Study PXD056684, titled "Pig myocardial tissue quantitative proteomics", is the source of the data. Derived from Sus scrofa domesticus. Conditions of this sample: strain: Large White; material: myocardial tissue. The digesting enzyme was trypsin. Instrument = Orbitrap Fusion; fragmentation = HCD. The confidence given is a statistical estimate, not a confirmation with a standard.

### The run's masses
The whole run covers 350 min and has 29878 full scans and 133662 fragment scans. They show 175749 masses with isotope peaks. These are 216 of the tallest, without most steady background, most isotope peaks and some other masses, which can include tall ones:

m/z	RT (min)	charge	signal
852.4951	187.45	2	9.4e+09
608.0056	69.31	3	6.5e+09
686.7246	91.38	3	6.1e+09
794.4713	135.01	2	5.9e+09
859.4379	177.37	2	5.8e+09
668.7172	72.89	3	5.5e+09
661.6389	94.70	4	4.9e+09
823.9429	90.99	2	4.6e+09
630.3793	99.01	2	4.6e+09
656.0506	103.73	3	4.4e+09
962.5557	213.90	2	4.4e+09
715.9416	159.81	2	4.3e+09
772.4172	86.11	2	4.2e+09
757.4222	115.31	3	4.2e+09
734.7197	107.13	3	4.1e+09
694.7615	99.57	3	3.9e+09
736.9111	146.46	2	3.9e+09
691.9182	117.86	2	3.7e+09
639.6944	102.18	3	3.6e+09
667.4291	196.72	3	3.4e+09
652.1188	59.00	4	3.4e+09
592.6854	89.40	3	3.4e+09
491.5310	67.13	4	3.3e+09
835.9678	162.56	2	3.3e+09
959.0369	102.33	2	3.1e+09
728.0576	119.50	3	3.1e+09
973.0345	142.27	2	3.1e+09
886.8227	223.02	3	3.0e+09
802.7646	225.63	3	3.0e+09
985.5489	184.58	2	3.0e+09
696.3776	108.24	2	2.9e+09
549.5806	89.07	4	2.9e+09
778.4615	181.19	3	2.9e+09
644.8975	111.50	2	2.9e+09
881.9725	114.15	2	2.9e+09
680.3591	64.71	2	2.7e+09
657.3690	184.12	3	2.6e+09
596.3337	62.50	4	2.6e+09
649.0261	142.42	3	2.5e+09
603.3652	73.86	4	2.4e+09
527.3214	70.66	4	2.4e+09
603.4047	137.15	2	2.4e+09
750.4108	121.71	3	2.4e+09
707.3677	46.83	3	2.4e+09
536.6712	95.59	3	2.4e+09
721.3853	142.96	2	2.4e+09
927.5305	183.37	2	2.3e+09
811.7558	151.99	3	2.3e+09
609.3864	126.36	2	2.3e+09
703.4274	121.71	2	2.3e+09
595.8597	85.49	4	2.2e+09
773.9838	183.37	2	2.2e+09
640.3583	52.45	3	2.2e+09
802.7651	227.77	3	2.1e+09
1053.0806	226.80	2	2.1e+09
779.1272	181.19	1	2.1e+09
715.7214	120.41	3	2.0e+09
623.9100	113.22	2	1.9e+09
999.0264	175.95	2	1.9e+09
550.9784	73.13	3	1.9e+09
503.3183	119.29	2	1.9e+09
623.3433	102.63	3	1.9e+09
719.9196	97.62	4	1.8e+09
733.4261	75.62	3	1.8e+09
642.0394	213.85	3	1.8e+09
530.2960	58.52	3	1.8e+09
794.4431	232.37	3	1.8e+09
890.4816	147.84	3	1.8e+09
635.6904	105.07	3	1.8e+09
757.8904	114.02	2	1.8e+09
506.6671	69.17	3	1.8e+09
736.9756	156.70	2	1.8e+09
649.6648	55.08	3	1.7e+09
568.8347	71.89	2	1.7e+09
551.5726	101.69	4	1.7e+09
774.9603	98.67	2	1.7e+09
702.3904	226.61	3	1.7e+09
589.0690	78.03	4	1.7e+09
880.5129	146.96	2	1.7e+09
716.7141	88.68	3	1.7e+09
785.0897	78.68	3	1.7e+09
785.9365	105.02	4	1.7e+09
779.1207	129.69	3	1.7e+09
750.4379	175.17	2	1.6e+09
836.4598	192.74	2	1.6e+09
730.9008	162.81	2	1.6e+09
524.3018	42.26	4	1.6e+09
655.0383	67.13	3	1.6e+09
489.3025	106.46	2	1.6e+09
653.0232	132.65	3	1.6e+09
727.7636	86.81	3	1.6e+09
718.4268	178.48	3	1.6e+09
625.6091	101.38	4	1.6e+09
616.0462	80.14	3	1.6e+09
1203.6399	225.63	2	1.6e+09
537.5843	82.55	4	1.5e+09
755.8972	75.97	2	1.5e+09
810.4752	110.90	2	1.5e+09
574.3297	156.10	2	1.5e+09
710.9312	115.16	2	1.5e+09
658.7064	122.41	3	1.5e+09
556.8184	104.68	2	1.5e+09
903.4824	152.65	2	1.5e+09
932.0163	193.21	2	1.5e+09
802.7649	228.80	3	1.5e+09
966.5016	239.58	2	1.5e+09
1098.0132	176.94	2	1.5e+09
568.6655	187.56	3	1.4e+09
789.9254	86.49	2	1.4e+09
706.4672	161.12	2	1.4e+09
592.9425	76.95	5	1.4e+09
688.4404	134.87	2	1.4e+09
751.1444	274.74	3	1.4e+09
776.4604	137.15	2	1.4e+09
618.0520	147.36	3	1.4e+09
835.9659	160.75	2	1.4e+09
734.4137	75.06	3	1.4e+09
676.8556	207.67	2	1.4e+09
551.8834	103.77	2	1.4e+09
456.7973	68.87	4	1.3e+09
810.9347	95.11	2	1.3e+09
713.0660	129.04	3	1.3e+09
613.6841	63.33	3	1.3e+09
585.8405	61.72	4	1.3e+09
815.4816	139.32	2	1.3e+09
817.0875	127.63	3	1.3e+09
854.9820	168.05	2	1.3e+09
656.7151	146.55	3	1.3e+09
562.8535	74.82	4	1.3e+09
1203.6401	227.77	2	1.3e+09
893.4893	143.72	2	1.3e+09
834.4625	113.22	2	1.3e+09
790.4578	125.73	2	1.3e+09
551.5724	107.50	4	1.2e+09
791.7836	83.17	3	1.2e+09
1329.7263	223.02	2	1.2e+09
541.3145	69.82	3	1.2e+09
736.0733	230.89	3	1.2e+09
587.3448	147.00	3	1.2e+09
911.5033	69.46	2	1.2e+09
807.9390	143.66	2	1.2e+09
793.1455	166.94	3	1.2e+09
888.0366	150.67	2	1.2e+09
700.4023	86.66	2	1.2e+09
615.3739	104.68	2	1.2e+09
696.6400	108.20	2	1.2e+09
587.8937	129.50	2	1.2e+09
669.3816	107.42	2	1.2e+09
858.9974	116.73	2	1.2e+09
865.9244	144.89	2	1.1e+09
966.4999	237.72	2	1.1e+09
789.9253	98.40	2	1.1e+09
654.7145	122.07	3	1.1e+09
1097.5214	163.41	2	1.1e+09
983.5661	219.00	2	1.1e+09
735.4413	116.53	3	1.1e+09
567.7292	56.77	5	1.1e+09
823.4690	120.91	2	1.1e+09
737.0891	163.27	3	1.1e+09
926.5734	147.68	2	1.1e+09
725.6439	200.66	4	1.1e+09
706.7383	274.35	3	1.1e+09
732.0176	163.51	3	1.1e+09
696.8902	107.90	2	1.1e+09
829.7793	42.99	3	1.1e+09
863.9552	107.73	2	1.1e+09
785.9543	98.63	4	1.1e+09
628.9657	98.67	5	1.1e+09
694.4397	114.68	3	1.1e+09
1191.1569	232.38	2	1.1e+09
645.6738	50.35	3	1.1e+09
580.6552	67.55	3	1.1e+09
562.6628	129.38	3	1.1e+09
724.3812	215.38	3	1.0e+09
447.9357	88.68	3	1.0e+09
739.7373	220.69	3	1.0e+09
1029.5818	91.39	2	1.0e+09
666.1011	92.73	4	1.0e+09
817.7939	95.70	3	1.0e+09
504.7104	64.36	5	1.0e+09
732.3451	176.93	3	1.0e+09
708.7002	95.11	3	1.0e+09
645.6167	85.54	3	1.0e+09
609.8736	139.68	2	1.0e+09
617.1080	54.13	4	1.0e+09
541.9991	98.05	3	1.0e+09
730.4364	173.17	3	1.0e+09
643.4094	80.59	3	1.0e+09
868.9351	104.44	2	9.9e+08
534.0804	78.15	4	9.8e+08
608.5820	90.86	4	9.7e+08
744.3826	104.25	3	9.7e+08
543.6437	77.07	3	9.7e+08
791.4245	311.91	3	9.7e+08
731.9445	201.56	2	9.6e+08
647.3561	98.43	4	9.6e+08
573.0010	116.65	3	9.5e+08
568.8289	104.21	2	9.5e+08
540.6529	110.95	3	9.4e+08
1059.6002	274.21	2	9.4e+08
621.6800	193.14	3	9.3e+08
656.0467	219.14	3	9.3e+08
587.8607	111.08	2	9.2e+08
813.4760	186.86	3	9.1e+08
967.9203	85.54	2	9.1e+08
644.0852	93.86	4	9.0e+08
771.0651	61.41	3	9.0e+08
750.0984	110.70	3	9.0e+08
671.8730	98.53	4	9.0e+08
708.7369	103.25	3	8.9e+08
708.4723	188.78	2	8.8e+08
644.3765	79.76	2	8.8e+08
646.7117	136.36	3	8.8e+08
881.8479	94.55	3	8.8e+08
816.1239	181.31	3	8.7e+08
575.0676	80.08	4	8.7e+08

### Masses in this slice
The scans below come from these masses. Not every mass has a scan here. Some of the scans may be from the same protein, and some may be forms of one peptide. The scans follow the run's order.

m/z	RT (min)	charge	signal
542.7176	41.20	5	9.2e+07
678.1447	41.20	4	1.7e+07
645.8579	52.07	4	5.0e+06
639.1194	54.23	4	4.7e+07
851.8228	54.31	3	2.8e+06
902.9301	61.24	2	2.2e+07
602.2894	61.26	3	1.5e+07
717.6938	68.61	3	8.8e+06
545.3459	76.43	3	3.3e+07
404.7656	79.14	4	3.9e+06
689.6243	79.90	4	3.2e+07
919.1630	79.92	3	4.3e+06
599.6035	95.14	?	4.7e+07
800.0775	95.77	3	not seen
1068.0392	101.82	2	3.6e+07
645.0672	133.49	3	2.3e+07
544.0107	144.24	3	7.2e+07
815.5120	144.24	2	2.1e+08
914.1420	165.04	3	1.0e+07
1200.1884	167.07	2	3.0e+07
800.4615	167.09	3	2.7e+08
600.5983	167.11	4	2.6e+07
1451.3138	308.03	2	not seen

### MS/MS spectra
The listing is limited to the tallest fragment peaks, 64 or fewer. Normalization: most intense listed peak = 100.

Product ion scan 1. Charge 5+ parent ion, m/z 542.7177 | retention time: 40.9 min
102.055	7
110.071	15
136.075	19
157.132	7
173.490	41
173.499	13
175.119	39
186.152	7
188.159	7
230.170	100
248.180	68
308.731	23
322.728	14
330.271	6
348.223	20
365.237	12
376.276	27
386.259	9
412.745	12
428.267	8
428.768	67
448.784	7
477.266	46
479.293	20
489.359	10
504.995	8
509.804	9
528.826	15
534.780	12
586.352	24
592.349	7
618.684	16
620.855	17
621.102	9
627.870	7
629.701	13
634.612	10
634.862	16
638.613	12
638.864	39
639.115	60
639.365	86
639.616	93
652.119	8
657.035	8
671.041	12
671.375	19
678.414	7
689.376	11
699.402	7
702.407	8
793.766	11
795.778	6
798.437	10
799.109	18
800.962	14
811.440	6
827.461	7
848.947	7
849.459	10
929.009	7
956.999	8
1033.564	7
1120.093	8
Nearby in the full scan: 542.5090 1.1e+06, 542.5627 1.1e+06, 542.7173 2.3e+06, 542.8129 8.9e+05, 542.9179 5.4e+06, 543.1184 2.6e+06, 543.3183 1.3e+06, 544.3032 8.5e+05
Assigned peaks:
175.119	y(1)+ +R
348.223	y(3)++ +YK[TMT6plex]
412.745	y(4)++ +E
477.266	y(5)++ +E
534.780	y(6)++ +D
827.461	y(9)++ +VK[TMT6plex]E
618.684	y(11)+++ +TV
1033.564	y(13)++ +PD
689.376	y(13)+++
322.728	b(2)++ +[TMT6plex]-GK[TMT6plex]
428.768	b(4)++ +PD
479.293	b(5)++ +T
528.826	b(6)++ +V
504.995	b(8)+++ +VK[TMT6plex]
586.352	b(10)+++ +ED
678.414	y(3)-NH3+
102.055	imm E
136.075	imm Y
230.170	whole tag
Plausible peptides:
1. [TMT6plex]-GK[TMT6plex]PDTVVK[TMT6plex]EDEEYK[TMT6plex]R | very high, 99%

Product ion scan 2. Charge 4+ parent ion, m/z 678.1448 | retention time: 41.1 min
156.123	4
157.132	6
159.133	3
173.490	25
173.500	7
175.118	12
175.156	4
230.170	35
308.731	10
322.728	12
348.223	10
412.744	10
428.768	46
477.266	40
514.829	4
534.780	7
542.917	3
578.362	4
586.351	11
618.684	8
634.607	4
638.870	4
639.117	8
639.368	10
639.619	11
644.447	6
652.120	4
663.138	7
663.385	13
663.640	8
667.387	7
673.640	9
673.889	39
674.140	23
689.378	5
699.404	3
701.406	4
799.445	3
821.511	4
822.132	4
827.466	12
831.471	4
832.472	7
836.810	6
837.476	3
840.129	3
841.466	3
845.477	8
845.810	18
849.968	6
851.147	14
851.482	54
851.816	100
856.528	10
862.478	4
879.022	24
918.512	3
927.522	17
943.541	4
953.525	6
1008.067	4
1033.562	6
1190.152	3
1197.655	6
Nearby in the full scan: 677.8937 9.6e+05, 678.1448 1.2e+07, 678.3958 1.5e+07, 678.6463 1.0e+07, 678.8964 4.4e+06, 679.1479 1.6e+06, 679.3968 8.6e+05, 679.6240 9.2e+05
Same neutral mass as scan 1, at another charge and at about the same time. The peaks in common include that scan's y(3)++, y(4)++, y(5)++, y(6)++, y(9)++, y(11)+++, y(13)++ and y(13)+++.
Assigned peaks:
175.118	y(1)+ +R
348.223	y(3)++ +YK[TMT6plex]
412.744	y(4)++ +E
953.525	y(5)+ +E
477.266	y(5)++
534.780	y(6)++ +D
827.466	y(9)++ +VK[TMT6plex]E
927.522	y(11)++ +TV
618.684	y(11)+++
1033.562	y(13)++ +PD
689.378	y(13)+++
644.447	b(2)+ +[TMT6plex]-GK[TMT6plex]
322.728	b(2)++
856.528	b(4)+ +PD
428.768	b(4)++
578.362	b(7)++ +TVV
821.511	b(9)++ +K[TMT6plex]E
879.022	b(10)++ +D
586.351	b(10)+++
943.541	b(11)++ +E
1008.067	b(12)++ +E
918.512	y(11)-H2O++
673.640	precursor-H2O++++
673.889	precursor-NH3++++
701.406	int. VK[TMT6plex]ED
230.170	whole tag
674.140	precursor-NH3++++ iso1
Plausible peptides:
1. [TMT6plex]-GK[TMT6plex]PDTVVK[TMT6plex]EDEEYK[TMT6plex]R | very high, 99%

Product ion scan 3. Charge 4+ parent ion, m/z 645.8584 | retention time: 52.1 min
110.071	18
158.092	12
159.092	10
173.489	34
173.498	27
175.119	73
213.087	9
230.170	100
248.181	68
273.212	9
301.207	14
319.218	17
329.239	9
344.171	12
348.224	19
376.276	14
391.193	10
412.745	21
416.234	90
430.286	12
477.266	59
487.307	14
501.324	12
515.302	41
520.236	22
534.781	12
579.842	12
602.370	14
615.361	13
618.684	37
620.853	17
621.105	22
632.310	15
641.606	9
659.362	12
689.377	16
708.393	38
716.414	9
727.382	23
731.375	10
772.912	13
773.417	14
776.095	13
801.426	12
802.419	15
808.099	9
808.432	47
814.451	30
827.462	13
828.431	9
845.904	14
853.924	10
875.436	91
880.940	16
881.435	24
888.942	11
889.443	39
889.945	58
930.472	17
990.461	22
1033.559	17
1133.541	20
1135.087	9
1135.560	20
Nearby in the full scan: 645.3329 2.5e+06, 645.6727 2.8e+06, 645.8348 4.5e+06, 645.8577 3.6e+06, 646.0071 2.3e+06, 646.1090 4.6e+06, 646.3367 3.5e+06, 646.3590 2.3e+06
Compared with scan 2, this peptide measures about 129.15 Da lighter. The peaks in common include that scan's y(3)++, y(4)++, y(5)++, y(6)++, y(9)++, y(11)+++, y(13)++ and y(13)+++. Moved by the same mass, divided by the ion's charge: scan 2's b(2)+ to 515.302, b(4)+ to 727.382, b(10)++ to 814.451.
Assigned peaks:
175.119	y(1)+ +R
348.224	y(3)++ +YK[TMT6plex]
412.745	y(4)++ +E
477.266	y(5)++ +E
534.781	y(6)++ +D
827.462	y(9)++ +VK[TMT6plex]E
618.684	y(11)+++ +TV
1033.559	y(13)++ +PD
689.377	y(13)+++
515.302	b(2)+ +[TMT6plex]-GK[Succinyl]
727.382	b(4)+ +PD
828.431	b(5)+ +T
814.451	b(10)++
158.092	y(1)-NH3+
487.307	a(2)+
641.606	precursor-NH3++++
731.375	int. K[TMT6plex]EDE
230.170	whole tag
Plausible peptides:
1. [TMT6plex]-GK[Succinyl]PDTVVK[TMT6plex]EDEEYK[TMT6plex]R | high, 90%

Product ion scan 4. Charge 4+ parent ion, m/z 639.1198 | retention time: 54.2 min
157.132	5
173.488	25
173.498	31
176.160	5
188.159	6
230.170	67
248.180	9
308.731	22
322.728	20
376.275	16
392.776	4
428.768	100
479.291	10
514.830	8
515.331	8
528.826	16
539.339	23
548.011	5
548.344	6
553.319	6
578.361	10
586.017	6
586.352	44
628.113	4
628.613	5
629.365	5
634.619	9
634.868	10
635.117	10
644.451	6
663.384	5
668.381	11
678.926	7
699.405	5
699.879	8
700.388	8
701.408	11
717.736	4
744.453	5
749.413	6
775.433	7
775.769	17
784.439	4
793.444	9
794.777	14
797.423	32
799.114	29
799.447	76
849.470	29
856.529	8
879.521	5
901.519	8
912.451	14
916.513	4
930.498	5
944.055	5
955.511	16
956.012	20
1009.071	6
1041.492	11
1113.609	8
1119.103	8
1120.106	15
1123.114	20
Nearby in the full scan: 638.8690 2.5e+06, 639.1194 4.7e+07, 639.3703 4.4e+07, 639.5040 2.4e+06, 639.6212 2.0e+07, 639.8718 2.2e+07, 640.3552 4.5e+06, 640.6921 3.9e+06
Compared with scan 2, this peptide measures about 156.10 Da lighter. The peaks in common include scan 2's b(2)+, b(2)++, b(4)+, b(4)++, b(7)++ and b(10)+++. Shifted by that mass, divided by the ion's charge: scan 2's y(5)+ to 797.423 (y(4)+ here), y(9)++ to 749.413 (y(8)++ here), y(11)++ to 849.470 (y(10)++ here), y(13)++ to 955.511 (y(12)++ here).
Assigned peaks:
376.275	y(1)+ +K[TMT6plex]
539.339	y(2)+ +Y
668.381	y(3)+ +E
797.423	y(4)+ +E
912.451	y(5)+ +D
1041.492	y(6)+ +E
699.879	y(7)++ +K[TMT6plex]
749.413	y(8)++ +V
849.470	y(10)++ +TV
955.511	y(12)++ +PD
644.451	b(2)+ +[TMT6plex]-GK[TMT6plex]
322.728	b(2)++
856.529	b(4)+ +PD
428.768	b(4)++
479.291	b(5)++ +T
528.826	b(6)++ +V
578.361	b(7)++ +V
548.011	b(9)+++ +K[TMT6plex]E
586.352	b(10)+++ +D
629.365	b(11)+++ +E
634.619	precursor-H2O++++
634.868	precursor-NH3++++
230.170	whole tag
548.344	b(9)+++ iso1
635.117	precursor-NH3++++ iso1
956.012	y(12)++ iso1
Plausible peptides:
1. [TMT6plex]-GK[TMT6plex]PDTVVK[TMT6plex]EDEEYK[TMT6plex] | very high, 99%

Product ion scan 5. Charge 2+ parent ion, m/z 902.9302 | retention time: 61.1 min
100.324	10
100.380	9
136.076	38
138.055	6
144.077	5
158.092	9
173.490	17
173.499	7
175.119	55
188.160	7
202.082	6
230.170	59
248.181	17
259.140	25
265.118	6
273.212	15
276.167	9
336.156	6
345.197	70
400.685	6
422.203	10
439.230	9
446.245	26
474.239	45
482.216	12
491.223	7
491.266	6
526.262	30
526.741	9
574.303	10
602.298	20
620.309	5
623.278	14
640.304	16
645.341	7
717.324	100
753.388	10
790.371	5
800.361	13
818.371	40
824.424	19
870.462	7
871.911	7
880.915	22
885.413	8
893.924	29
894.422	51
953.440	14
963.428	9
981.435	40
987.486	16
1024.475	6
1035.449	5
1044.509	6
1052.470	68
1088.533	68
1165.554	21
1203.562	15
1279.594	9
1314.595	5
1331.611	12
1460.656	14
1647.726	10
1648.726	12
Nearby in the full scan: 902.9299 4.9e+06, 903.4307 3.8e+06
Assigned peaks:
175.119	y(1)+ +R
276.167	y(2)+ +T
439.230	y(3)+ +Y
526.262	y(4)+ +S
640.304	y(5)+ +N
753.388	y(6)+ +I
824.424	y(7)+ +A
987.486	y(8)+ +Y
1088.533	y(9)+ +T
1203.562	y(10)+ +D
1331.611	y(11)+ +Q
1460.656	y(12)+ +E
345.197	b(1)+ +[TMT6plex]-D
474.239	b(2)+ +E
602.298	b(3)+ +Q
717.324	b(4)+ +D
818.371	b(5)+ +T
981.435	b(6)+ +Y
1052.470	b(7)+ +A
1165.554	b(8)+ +I
1279.594	b(9)+ +N
158.092	y(1)-NH3+
259.140	y(2)-NH3+
422.203	y(3)-NH3+
623.278	y(5)-NH3+
1314.595	y(11)-NH3+
800.361	b(5)-H2O+
963.428	b(6)-H2O+
1035.449	b(7)-NH3+
446.245	a(2)+
574.303	a(3)+
790.371	a(5)+
953.440	a(6)+
1024.475	a(7)+
893.924	precursor-H2O++
894.422	precursor-NH3++
202.082	int. NS
265.118	int. TY
336.156	int. TYA
136.076	imm Y
230.170	whole tag
Plausible peptides:
1. [TMT6plex]-DEQDTYAINSYTR | very high, 99%

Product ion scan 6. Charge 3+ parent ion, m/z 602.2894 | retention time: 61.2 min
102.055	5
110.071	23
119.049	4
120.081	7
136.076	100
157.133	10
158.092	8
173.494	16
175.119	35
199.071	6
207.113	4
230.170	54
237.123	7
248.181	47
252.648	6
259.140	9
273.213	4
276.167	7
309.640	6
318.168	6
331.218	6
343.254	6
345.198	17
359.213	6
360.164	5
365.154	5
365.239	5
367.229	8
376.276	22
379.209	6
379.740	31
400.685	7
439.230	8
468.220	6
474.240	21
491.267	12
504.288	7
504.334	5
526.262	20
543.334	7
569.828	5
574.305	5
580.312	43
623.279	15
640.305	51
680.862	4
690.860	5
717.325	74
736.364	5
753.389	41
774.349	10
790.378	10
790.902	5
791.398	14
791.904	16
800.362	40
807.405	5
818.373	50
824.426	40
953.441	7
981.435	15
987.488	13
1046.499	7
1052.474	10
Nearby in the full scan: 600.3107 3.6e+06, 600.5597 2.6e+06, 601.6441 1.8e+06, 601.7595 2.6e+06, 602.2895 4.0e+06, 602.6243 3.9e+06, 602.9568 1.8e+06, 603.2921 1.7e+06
The same neutral mass as scan 5, in a different charge state and at about the same time. Recurring here: that scan's y(1)+, y(2)+, y(3)+, y(4)+, y(5)+, y(6)+, y(7)+ and y(8)+.
Assigned peaks:
175.119	y(1)+ +R
276.167	y(2)+ +T
439.230	y(3)+ +Y
526.262	y(4)+ +S
640.305	y(5)+ +N
753.389	y(6)+ +I
824.426	y(7)+ +A
987.488	y(8)+ +Y
345.198	b(1)+ +[TMT6plex]-D
474.240	b(2)+ +E
717.325	b(4)+ +QD
818.373	b(5)+ +T
981.435	b(6)+ +Y
1052.474	b(7)+ +A
158.092	y(1)-NH3+
259.140	y(2)-NH3+
623.279	y(5)-NH3+
736.364	y(6)-NH3+
807.405	y(7)-NH3+
800.362	b(5)-H2O+
574.305	a(3)+
790.378	a(5)+
953.441	a(6)+
102.055	imm E
136.076	imm Y
230.170	whole tag
Plausible peptides:
1. [TMT6plex]-DEQDTYAINSYTR | very high, 99%

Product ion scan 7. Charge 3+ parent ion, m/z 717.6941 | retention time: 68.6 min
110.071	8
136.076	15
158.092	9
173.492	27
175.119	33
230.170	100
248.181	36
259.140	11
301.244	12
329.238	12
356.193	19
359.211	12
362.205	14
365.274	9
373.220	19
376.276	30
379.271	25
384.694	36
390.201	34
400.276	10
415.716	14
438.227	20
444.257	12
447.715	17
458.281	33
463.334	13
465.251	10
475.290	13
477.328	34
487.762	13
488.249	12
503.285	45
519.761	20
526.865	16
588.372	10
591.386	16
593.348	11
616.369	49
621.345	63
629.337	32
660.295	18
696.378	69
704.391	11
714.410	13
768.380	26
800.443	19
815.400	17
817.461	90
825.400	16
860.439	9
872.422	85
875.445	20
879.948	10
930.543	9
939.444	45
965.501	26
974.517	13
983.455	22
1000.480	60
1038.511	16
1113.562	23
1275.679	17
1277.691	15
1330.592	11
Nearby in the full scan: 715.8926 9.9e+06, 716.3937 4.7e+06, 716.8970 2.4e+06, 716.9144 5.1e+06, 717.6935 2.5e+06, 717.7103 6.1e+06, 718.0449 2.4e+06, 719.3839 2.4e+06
Assigned peaks:
175.119	y(1)+ +R
373.220	y(3)+ +PT
444.257	y(4)+ +A
629.337	y(6)+ +GQ
815.400	y(8)+ +GE
872.422	y(9)+ +G
1000.480	y(10)+ +Q
1113.562	y(11)+ +L
359.211	b(1)+ +[TMT6plex]-E
458.281	b(2)+ +V
621.345	b(3)+ +Y
768.380	b(4)+ +M[Oxidation]
825.400	b(5)+ +G
939.444	b(6)+ +N
1038.511	b(7)+ +V
158.092	y(1)-NH3+
259.140	y(2)-NH3+
356.193	y(3)-NH3+
983.455	y(10)-NH3+
875.445	b(6)-CH4SO+
974.517	b(7)-CH4SO+
593.348	a(3)+
136.076	imm Y
230.170	whole tag
Plausible peptides:
1. [TMT6plex]-EVYM[Oxidation]GNVLQGGEGQAPTR | very high, 99%

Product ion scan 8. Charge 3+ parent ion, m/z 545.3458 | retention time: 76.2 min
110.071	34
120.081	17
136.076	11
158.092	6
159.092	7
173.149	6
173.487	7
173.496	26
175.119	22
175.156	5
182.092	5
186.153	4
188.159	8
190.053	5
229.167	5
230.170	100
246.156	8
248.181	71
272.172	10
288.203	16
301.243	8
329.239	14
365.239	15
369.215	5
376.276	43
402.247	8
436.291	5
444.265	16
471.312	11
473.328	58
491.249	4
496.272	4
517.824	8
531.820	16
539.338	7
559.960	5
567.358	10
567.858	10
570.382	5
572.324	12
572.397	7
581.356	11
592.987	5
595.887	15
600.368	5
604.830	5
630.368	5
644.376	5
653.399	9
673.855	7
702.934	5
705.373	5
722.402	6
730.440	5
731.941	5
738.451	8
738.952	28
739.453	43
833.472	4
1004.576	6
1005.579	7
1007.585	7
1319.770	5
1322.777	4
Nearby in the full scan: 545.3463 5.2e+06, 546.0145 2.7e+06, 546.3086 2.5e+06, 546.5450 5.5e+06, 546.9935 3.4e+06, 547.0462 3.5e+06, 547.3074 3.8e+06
Assigned peaks:
376.276	y(1)+ +K[TMT6plex]
473.328	y(2)+ +P
572.397	y(3)+ +V
595.887	y(6)++ +FNK[TMT6plex]
653.399	y(7)++ +D
329.239	b(1)+ +[TMT6plex]-V
444.265	b(2)+ +D
705.373	b(4)+ +FN
531.820	b(5)++ +K[TMT6plex]
581.356	b(6)++ +V
301.243	a(1)+
539.338	precursor-H2O+++
120.081	imm F
230.170	whole tag
Plausible peptides:
1. [TMT6plex]-VDFNK[TMT6plex]VPK[TMT6plex] | very high, 99%

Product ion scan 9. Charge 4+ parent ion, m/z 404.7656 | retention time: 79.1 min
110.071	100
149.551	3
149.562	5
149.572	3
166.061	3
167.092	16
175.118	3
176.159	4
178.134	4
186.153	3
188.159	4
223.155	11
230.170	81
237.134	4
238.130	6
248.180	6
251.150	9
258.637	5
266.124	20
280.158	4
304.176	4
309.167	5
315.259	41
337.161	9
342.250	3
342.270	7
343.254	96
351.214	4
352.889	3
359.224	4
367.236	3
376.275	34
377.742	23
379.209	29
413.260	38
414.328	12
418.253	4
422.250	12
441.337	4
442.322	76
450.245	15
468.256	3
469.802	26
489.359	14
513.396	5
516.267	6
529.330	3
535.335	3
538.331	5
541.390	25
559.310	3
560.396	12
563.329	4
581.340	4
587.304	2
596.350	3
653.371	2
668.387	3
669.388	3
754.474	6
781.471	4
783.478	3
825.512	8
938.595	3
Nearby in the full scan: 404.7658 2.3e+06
Assigned peaks:
376.275	y(1)+ +K[TMT6plex]
489.359	y(2)+ +L
560.396	y(3)+ +A
754.474	y(4)+ +H[Carbamidomethyl]
377.742	y(4)++
825.512	y(5)+ +A
413.260	y(5)++
938.595	y(6)+ +L
469.802	y(6)++
538.331	y(7)++ +H
359.224	y(7)+++
343.254	b(1)+ +[TMT6plex]-I
442.322	b(2)+ +V
541.390	b(3)+ +V
352.889	b(7)+++
315.259	a(1)+
414.328	a(2)+
513.396	a(3)+
223.155	int. HL-CO
237.134	int. VH
238.130	int. AH[Carbamidomethyl]-CO
251.150	int. HL
266.124	int. AH[Carbamidomethyl]
337.161	int. AH[Carbamidomethyl]A
379.209	int. LAH[Carbamidomethyl]
450.245	int. LAH[Carbamidomethyl]A
516.267	int. HLAH[Carbamidomethyl]
110.071	imm H
230.170	whole tag
Plausible peptides:
1. [TMT6plex]-IVVHLAH[Carbamidomethyl]ALK[TMT6plex] | high, 90%

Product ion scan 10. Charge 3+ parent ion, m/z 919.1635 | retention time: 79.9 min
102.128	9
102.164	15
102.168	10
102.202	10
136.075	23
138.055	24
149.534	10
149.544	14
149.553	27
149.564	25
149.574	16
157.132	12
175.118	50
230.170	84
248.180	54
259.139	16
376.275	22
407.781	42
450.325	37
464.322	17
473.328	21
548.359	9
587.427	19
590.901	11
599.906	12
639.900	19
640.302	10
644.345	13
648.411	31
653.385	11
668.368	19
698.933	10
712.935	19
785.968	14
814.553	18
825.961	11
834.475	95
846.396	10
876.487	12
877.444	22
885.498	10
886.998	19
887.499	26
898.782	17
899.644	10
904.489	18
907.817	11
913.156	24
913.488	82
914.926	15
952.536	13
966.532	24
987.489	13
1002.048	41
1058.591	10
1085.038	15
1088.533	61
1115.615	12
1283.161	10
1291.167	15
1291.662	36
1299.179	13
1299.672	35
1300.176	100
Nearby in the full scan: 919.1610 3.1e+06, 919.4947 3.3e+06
Compared with scan 6, the neutral mass is about 950.62 Da heavier. Shared peaks include that scan's y(1)+, y(5)+ and y(8)+.
Assigned peaks:
175.118	y(1)+ +R
640.302	y(5)+
987.489	y(8)+ +YAI
1088.533	y(9)+ +T
914.926	y(15)++
1085.038	y(18)++ +LNI
587.427	b(1)+ +[TMT6plex]-K[TMT6plex]
814.553	b(3)+ +LN
407.781	b(3)++
464.322	b(4)++ +I
590.901	b(6)++ +PR
648.411	b(7)++ +D
712.935	b(8)++ +E
834.475	b(10)++ +QD
966.532	b(12)++ +TY
1002.048	b(13)++ +A
1058.591	b(14)++ +I
1115.615	b(15)++ +N
259.139	y(2)-NH3+
639.900	b(7)-NH3++
825.961	b(10)-NH3++
876.487	b(11)-NH3++
913.156	precursor-H2O+++
913.488	precursor-NH3+++
136.075	imm Y
230.170	whole tag
Plausible peptides:
1. [TMT6plex]-K[TMT6plex]LNIPRDEQDTYAINSYTR | very high, 99%

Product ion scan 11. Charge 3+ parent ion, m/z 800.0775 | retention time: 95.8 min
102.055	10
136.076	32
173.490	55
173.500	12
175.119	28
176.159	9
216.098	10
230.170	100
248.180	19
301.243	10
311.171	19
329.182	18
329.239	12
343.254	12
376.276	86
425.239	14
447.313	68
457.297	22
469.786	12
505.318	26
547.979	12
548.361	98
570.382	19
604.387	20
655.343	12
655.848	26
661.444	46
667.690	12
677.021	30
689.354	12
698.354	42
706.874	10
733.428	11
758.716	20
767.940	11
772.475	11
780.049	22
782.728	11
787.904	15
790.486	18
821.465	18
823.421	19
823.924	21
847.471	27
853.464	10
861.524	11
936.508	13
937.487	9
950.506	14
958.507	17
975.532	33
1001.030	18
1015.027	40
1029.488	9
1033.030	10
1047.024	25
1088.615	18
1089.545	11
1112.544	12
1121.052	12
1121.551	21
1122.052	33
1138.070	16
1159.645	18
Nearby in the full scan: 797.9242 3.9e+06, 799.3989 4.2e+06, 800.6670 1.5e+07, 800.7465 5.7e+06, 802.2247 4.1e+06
Relative to scan 10, the neutral mass is about 357.26 Da lighter. The peaks in common include that scan's y(1)+. Shifted by that mass, divided by the ion's charge: that scan's b(3)+ to 457.297 (b(2)+ here), b(7)++ to 469.786 (b(6)++ here), b(10)++ to 655.848 (b(9)++ here), b(12)++ to 787.904 (b(11)++ here), b(13)++ to 823.421 (b(12)++ here).
Assigned peaks:
175.119	y(1)+ +R
343.254	b(1)+ +[TMT6plex]-L
457.297	b(2)+ +N
570.382	b(3)+ +I
469.786	b(6)++ +PRD
655.848	b(9)++ +EQD
787.904	b(11)++ +TY
823.421	b(12)++ +A
102.055	imm E
136.076	imm Y
230.170	whole tag
823.924	b(12)++ iso1
Plausible peptides:
1. [TMT6plex]-LNIPRDEQDTYAINSYTR | high, 90%

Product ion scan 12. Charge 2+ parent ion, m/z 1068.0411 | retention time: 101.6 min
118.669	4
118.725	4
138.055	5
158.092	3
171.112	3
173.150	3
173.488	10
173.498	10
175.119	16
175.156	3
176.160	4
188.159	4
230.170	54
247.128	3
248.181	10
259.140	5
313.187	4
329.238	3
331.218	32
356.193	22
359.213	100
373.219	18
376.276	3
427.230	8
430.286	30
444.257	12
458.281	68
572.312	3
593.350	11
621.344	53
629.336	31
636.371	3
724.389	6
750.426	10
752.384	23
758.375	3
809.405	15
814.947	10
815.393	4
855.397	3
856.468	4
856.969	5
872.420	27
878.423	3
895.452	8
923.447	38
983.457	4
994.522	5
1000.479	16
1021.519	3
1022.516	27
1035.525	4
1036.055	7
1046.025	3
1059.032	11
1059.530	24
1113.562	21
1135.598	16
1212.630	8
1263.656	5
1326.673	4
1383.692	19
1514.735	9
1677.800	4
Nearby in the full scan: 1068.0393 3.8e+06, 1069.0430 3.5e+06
Against scan 7, the neutral mass is about 15.99 Da lighter. Shared peaks include that scan's y(1)+, y(3)+, y(4)+, y(6)+, y(8)+, y(9)+, y(10)+ and y(11)+. Shifted by that mass: that scan's b(4)+ to 752.384, b(5)+ to 809.405, b(6)+ to 923.447, b(7)+ to 1022.516.
Assigned peaks:
175.119	y(1)+ +R
373.219	y(3)+ +PT
444.257	y(4)+ +A
572.312	y(5)+ +Q
629.336	y(6)+ +G
758.375	y(7)+ +E
815.393	y(8)+ +G
872.420	y(9)+ +G
1000.479	y(10)+ +Q
1113.562	y(11)+ +L
1212.630	y(12)+ +V
1326.673	y(13)+ +N
1383.692	y(14)+ +G
1514.735	y(15)+ +M
1677.800	y(16)+ +Y
359.213	b(1)+ +[TMT6plex]-E
458.281	b(2)+ +V
621.344	b(3)+ +Y
752.384	b(4)+ +M
809.405	b(5)+ +G
923.447	b(6)+ +N
1022.516	b(7)+ +V
1135.598	b(8)+ +L
1263.656	b(9)+ +Q
158.092	y(1)-NH3+
259.140	y(2)-NH3+
356.193	y(3)-NH3+
427.230	y(4)-NH3+
855.397	y(9)-NH3+
983.457	y(10)-NH3+
331.218	a(1)+
430.286	a(2)+
593.350	a(3)+
724.389	a(4)+
895.452	a(6)+
994.522	a(7)+
1059.032	precursor-H2O++
1059.530	precursor-NH3++
230.170	whole tag
Plausible peptides:
1. [TMT6plex]-EVYMGNVLQGGEGQAPTR | very high, 99%

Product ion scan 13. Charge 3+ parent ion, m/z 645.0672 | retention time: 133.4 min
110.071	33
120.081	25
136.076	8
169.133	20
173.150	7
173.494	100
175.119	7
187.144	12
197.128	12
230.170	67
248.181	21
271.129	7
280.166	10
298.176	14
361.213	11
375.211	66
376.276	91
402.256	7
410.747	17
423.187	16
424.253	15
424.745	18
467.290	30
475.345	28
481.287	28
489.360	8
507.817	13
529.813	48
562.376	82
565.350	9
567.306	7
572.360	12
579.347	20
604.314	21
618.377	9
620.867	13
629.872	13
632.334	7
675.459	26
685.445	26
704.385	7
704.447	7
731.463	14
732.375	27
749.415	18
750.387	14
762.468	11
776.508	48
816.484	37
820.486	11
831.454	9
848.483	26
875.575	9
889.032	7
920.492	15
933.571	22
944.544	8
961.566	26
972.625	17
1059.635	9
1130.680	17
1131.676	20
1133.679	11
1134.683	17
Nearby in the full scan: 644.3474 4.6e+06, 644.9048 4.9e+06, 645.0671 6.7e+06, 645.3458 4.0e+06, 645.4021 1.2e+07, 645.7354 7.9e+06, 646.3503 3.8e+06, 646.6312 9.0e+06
Assigned peaks:
376.276	y(1)+ +K[TMT6plex]
475.345	y(2)+ +V
562.376	y(3)+ +S
675.459	y(4)+ +I
776.508	y(5)+ +T
875.575	y(6)+ +V
972.625	y(7)+ +P
749.415	b(4)+
375.211	b(4)++
848.483	b(5)+ +V
424.745	b(5)++
961.566	b(6)+ +I
481.287	b(6)++
529.813	b(7)++ +P
579.347	b(8)++ +V
629.872	b(9)++ +T
831.454	b(5)-NH3+
944.544	b(6)-NH3+
620.867	b(9)-H2O++
820.486	a(5)+
933.571	a(6)+
169.133	int. PV-CO
197.128	int. PV
280.166	int. PVT-H2O
298.176	int. PVT
120.081	imm F
230.170	whole tag
Plausible peptides:
1. [TMT6plex]-FRSEVIPVTISVK[TMT6plex] | very high, 99%

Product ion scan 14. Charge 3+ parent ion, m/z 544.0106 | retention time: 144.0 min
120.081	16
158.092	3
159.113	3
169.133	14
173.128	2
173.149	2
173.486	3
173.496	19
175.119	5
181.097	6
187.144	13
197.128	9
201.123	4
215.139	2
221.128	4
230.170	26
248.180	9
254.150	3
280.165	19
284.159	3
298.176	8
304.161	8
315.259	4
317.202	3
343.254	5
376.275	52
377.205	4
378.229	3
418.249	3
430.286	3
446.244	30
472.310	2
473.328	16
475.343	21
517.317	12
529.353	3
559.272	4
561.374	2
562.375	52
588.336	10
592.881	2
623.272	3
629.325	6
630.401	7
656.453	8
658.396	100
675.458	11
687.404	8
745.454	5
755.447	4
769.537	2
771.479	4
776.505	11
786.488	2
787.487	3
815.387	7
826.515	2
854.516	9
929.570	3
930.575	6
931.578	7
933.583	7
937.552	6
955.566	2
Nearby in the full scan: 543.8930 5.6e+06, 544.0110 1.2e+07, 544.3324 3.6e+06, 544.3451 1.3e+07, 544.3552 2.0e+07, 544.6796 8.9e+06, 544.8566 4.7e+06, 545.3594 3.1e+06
Against scan 13, this peptide measures about 303.17 Da lighter. Recurring here: scan 13's y(1)+, y(2)+, y(3)+, y(4)+ and y(5)+. Shifted by that mass: that scan's b(4)+ to 446.244 (b(2)+ here), b(6)+ to 658.396 (b(4)+ here).
Assigned peaks:
376.275	y(1)+ +K[TMT6plex]
475.343	y(2)+ +V
562.375	y(3)+ +S
675.458	y(4)+ +I
776.505	y(5)+ +T
317.202	b(1)+ +[TMT6plex]-S
446.244	b(2)+ +E
658.396	b(4)+ +VI
755.447	b(5)+ +P
854.516	b(6)+ +V
955.566	b(7)+ +T
937.552	b(7)-H2O+
418.249	a(2)+
517.317	a(3)+
630.401	a(4)+
169.133	int. PV-CO
173.128	int. VT-CO
187.144	int. TI-CO
197.128	int. PV
201.123	int. VT
215.139	int. TI
280.165	int. PVT-H2O
298.176	int. PVT
230.170	whole tag
Plausible peptides:
1. [TMT6plex]-SEVIPVTISVK[TMT6plex] | very high, 99%

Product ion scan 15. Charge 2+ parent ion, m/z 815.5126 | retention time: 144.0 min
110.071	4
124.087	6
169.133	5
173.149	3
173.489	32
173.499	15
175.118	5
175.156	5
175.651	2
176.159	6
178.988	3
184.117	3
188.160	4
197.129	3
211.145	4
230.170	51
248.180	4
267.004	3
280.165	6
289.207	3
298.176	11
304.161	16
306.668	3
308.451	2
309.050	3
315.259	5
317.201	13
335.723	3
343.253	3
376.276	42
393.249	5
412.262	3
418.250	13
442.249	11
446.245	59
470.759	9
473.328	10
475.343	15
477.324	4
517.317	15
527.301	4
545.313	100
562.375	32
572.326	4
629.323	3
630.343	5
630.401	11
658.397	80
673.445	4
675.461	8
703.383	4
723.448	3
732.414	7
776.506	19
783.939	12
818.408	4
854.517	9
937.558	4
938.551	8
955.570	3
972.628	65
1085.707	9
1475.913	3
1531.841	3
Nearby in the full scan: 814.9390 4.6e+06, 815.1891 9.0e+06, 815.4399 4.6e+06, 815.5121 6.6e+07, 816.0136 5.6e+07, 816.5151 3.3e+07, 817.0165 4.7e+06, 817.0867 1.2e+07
Same neutral mass as scan 14, in a different charge state and at about the same time. The peaks in common include that scan's b(4)+, b(6)+, b(7)+, y(1)+, y(2)+, y(3)+, y(4)+ and y(5)+.
Assigned peaks:
376.276	y(1)+ +K[TMT6plex]
475.343	y(2)+ +V
562.375	y(3)+ +S
675.461	y(4)+ +I
776.506	y(5)+ +T
972.628	y(7)+ +PV
1085.707	y(8)+ +I
317.201	b(1)+ +[TMT6plex]-S
446.245	b(2)+ +E
545.313	b(3)+ +V
658.397	b(4)+ +I
854.517	b(6)+ +PV
955.570	b(7)+ +T
527.301	b(3)-H2O+
937.558	b(7)-H2O+
289.207	a(1)+
418.250	a(2)+
517.317	a(3)+
630.401	a(4)+
169.133	int. PV-CO
197.129	int. PV
211.145	int. IP
280.165	int. PVT-H2O
298.176	int. PVT
230.170	whole tag
Plausible peptides:
1. [TMT6plex]-SEVIPVTISVK[TMT6plex] | very high, 99%

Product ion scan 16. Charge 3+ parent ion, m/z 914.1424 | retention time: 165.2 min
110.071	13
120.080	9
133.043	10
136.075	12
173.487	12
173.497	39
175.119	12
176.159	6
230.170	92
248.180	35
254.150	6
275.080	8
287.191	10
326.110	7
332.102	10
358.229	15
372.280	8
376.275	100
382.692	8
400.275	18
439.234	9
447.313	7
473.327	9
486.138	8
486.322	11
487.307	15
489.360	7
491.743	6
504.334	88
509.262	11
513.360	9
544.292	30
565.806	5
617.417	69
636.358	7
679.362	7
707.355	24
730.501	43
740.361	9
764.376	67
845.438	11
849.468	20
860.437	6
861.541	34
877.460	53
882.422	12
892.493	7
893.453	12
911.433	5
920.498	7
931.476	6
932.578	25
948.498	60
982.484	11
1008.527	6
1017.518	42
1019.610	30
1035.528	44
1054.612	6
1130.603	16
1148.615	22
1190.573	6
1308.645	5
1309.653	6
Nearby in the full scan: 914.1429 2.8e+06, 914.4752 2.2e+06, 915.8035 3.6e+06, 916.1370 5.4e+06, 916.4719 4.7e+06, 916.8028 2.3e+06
Assigned peaks:
376.275	y(1)+ +K[TMT6plex]
504.334	y(2)+ +Q
617.417	y(3)+ +I
730.501	y(4)+ +L
861.541	y(5)+ +M
932.578	y(6)+ +A
1019.610	y(7)+ +S
358.229	b(1)+ +[TMT6plex]-Q
544.292	b(3)+ +GE
707.355	b(4)+ +Y
764.376	b(5)+ +G
877.460	b(6)+ +L
948.498	b(7)+ +A
1035.528	b(8)+ +S
1148.615	b(9)+ +I
1308.645	b(10)+ +C[Carbamidomethyl]
486.322	y(2)-H2O+
487.307	y(2)-NH3+
1008.527	y(19)-H2O++
860.437	b(6)-NH3+
931.476	b(7)-NH3+
1130.603	b(9)-H2O+
679.362	a(4)+
849.468	a(6)+
920.498	a(7)+
275.080	int. C[Carbamidomethyl]N
332.102	int. C[Carbamidomethyl]NG
133.043	imm C(cam)
136.075	imm Y
230.170	whole tag
1309.653	b(10)+ iso1
Plausible peptides:
1. [TMT6plex]-QGEYGLASIC[Carbamidomethyl]NGGGGASAMLIQK[TMT6plex] | very high, 99%

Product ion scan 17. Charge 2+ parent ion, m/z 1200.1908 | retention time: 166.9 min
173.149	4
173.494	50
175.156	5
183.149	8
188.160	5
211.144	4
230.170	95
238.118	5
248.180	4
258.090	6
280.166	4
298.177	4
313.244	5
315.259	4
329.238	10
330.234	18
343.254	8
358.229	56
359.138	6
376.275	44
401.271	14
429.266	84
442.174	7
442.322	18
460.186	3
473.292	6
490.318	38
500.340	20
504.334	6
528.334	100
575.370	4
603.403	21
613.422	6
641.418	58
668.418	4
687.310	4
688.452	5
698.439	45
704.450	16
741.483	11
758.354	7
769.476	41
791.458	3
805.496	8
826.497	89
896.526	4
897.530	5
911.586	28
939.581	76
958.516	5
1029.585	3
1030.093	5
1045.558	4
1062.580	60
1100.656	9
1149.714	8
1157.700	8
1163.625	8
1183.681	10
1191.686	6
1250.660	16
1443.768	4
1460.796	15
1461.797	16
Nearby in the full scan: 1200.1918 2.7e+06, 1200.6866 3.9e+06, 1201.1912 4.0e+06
Assigned peaks:
376.275	y(1)+ +K[TMT6plex]
490.318	y(2)+ +N
603.403	y(3)+ +I
704.450	y(4)+ +T
805.496	y(5)+ +T
1062.580	y(7)+ +PC[Carbamidomethyl]
1163.625	y(8)+ +T
1250.660	y(9)+ +S
1460.796	y(11)+ +PI
358.229	b(1)+ +[TMT6plex]-Q
429.266	b(2)+ +A
528.334	b(3)+ +V
641.418	b(4)+ +L
698.439	b(5)+ +G
769.476	b(6)+ +A
826.497	b(7)+ +G
939.581	b(8)+ +L
1149.714	b(10)+ +PI
473.292	y(2)-NH3+
1045.558	y(7)-NH3+
1443.768	y(11)-NH3+
330.234	a(1)+
401.271	a(2)+
500.340	a(3)+
613.422	a(4)+
741.483	a(6)+
911.586	a(8)+
1191.686	precursor-NH3++
183.149	int. LP-CO
211.144	int. LP
258.090	int. PC[Carbamidomethyl]
280.166	int. PIS-H2O
298.177	int. PIS
359.138	int. TPC[Carbamidomethyl]
460.186	int. TPC[Carbamidomethyl]T
687.310	int. PC[Carbamidomethyl]TTIN
230.170	whole tag
1461.797	y(11)+ iso1
Plausible peptides:
1. [TMT6plex]-QAVLGAGLPISTPC[Carbamidomethyl]TTINK[TMT6plex] | very high, 99%

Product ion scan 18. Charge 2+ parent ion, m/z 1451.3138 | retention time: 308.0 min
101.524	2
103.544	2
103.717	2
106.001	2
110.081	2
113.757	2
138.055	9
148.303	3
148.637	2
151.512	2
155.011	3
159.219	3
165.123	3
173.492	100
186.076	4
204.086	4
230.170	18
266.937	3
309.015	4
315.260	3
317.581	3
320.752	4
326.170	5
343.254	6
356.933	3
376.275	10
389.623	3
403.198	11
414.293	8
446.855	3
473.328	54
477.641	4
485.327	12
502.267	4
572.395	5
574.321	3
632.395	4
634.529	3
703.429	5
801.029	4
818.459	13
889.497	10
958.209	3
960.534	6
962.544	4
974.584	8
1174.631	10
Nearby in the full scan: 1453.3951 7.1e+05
Assigned peaks:
376.275	y(1)+ +K[TMT6plex]
473.328	y(2)+ +P
572.395	y(3)+ +V
974.584	y(7)+
343.254	b(1)+ +[TMT6plex]-I
414.293	b(2)+ +A
485.327	b(3)+ +A
632.395	b(4)+ +F
703.429	b(5)+ +A
818.459	b(6)+ +D
889.497	b(7)+ +A
960.534	b(8)+ +A
1174.631	b(10)+ +VD
962.544	y(16)-H2O++
315.260	a(1)+
326.170	int. DPI
403.198	int. APAY
502.267	int. PAYAV
230.170	whole tag
Plausible peptides:
1. [TMT6plex]-IAAFADAAVDPIDFPIAPAYAVPK[TMT6plex] | very high, 99%

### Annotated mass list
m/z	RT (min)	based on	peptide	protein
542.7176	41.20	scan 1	[TMT6plex]-GK[TMT6plex]PDTVVK[TMT6plex]EDEEYK[TMT6plex]R	ACAT1
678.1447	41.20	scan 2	[TMT6plex]-GK[TMT6plex]PDTVVK[TMT6plex]EDEEYK[TMT6plex]R	ACAT1
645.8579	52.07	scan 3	[TMT6plex]-GK[Succinyl]PDTVVK[TMT6plex]EDEEYK[TMT6plex]R	ACAT1
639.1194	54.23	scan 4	[TMT6plex]-GK[TMT6plex]PDTVVK[TMT6plex]EDEEYK[TMT6plex]	ACAT1
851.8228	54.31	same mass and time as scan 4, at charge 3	[TMT6plex]-GK[TMT6plex]PDTVVK[TMT6plex]EDEEYK[TMT6plex]	ACAT1
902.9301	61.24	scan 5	[TMT6plex]-DEQDTYAINSYTR	ACAT1
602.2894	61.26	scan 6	[TMT6plex]-DEQDTYAINSYTR	ACAT1
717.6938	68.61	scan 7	[TMT6plex]-EVYM[Oxidation]GNVLQGGEGQAPTR	ACAT1
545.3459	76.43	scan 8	[TMT6plex]-VDFNK[TMT6plex]VPK[TMT6plex]	ACAT1
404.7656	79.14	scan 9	[TMT6plex]-IVVHLAH[Carbamidomethyl]ALK[TMT6plex]	ACAT1
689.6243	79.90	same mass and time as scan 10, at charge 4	[TMT6plex]-K[TMT6plex]LNIPRDEQDTYAINSYTR	ACAT1
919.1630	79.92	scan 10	[TMT6plex]-K[TMT6plex]LNIPRDEQDTYAINSYTR	ACAT1
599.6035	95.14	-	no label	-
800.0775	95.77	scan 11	[TMT6plex]-LNIPRDEQDTYAINSYTR	ACAT1
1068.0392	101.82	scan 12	[TMT6plex]-EVYMGNVLQGGEGQAPTR	ACAT1
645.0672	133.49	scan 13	[TMT6plex]-FRSEVIPVTISVK[TMT6plex]	ACAT1
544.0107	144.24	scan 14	[TMT6plex]-SEVIPVTISVK[TMT6plex]	ACAT1
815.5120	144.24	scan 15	[TMT6plex]-SEVIPVTISVK[TMT6plex]	ACAT1
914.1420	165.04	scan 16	[TMT6plex]-QGEYGLASIC[Carbamidomethyl]NGGGGASAMLIQK[TMT6plex]	ACAT1
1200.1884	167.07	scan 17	[TMT6plex]-QAVLGAGLPISTPC[Carbamidomethyl]TTINK[TMT6plex]	ACAT1
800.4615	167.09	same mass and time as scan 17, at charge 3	[TMT6plex]-QAVLGAGLPISTPC[Carbamidomethyl]TTINK[TMT6plex]	ACAT1
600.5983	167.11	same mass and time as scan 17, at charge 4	[TMT6plex]-QAVLGAGLPISTPC[Carbamidomethyl]TTINK[TMT6plex]	ACAT1
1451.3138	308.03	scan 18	[TMT6plex]-IAAFADAAVDPIDFPIAPAYAVPK[TMT6plex]	ACAT1

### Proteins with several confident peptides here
- Scans 1, 2, 3, 4, 5, 6, 7, 8, 9, 10, 11, 12, 13, 14, 15, 16, 17 and 18: 13 peptides of Acetyl-CoA acetyltransferase, mitochondrial (ACAT1, A0A4X1UUQ1). These scans cover residues 87-123, 202-220, 230-265, 311-334 and 393-425 of its 426 residues.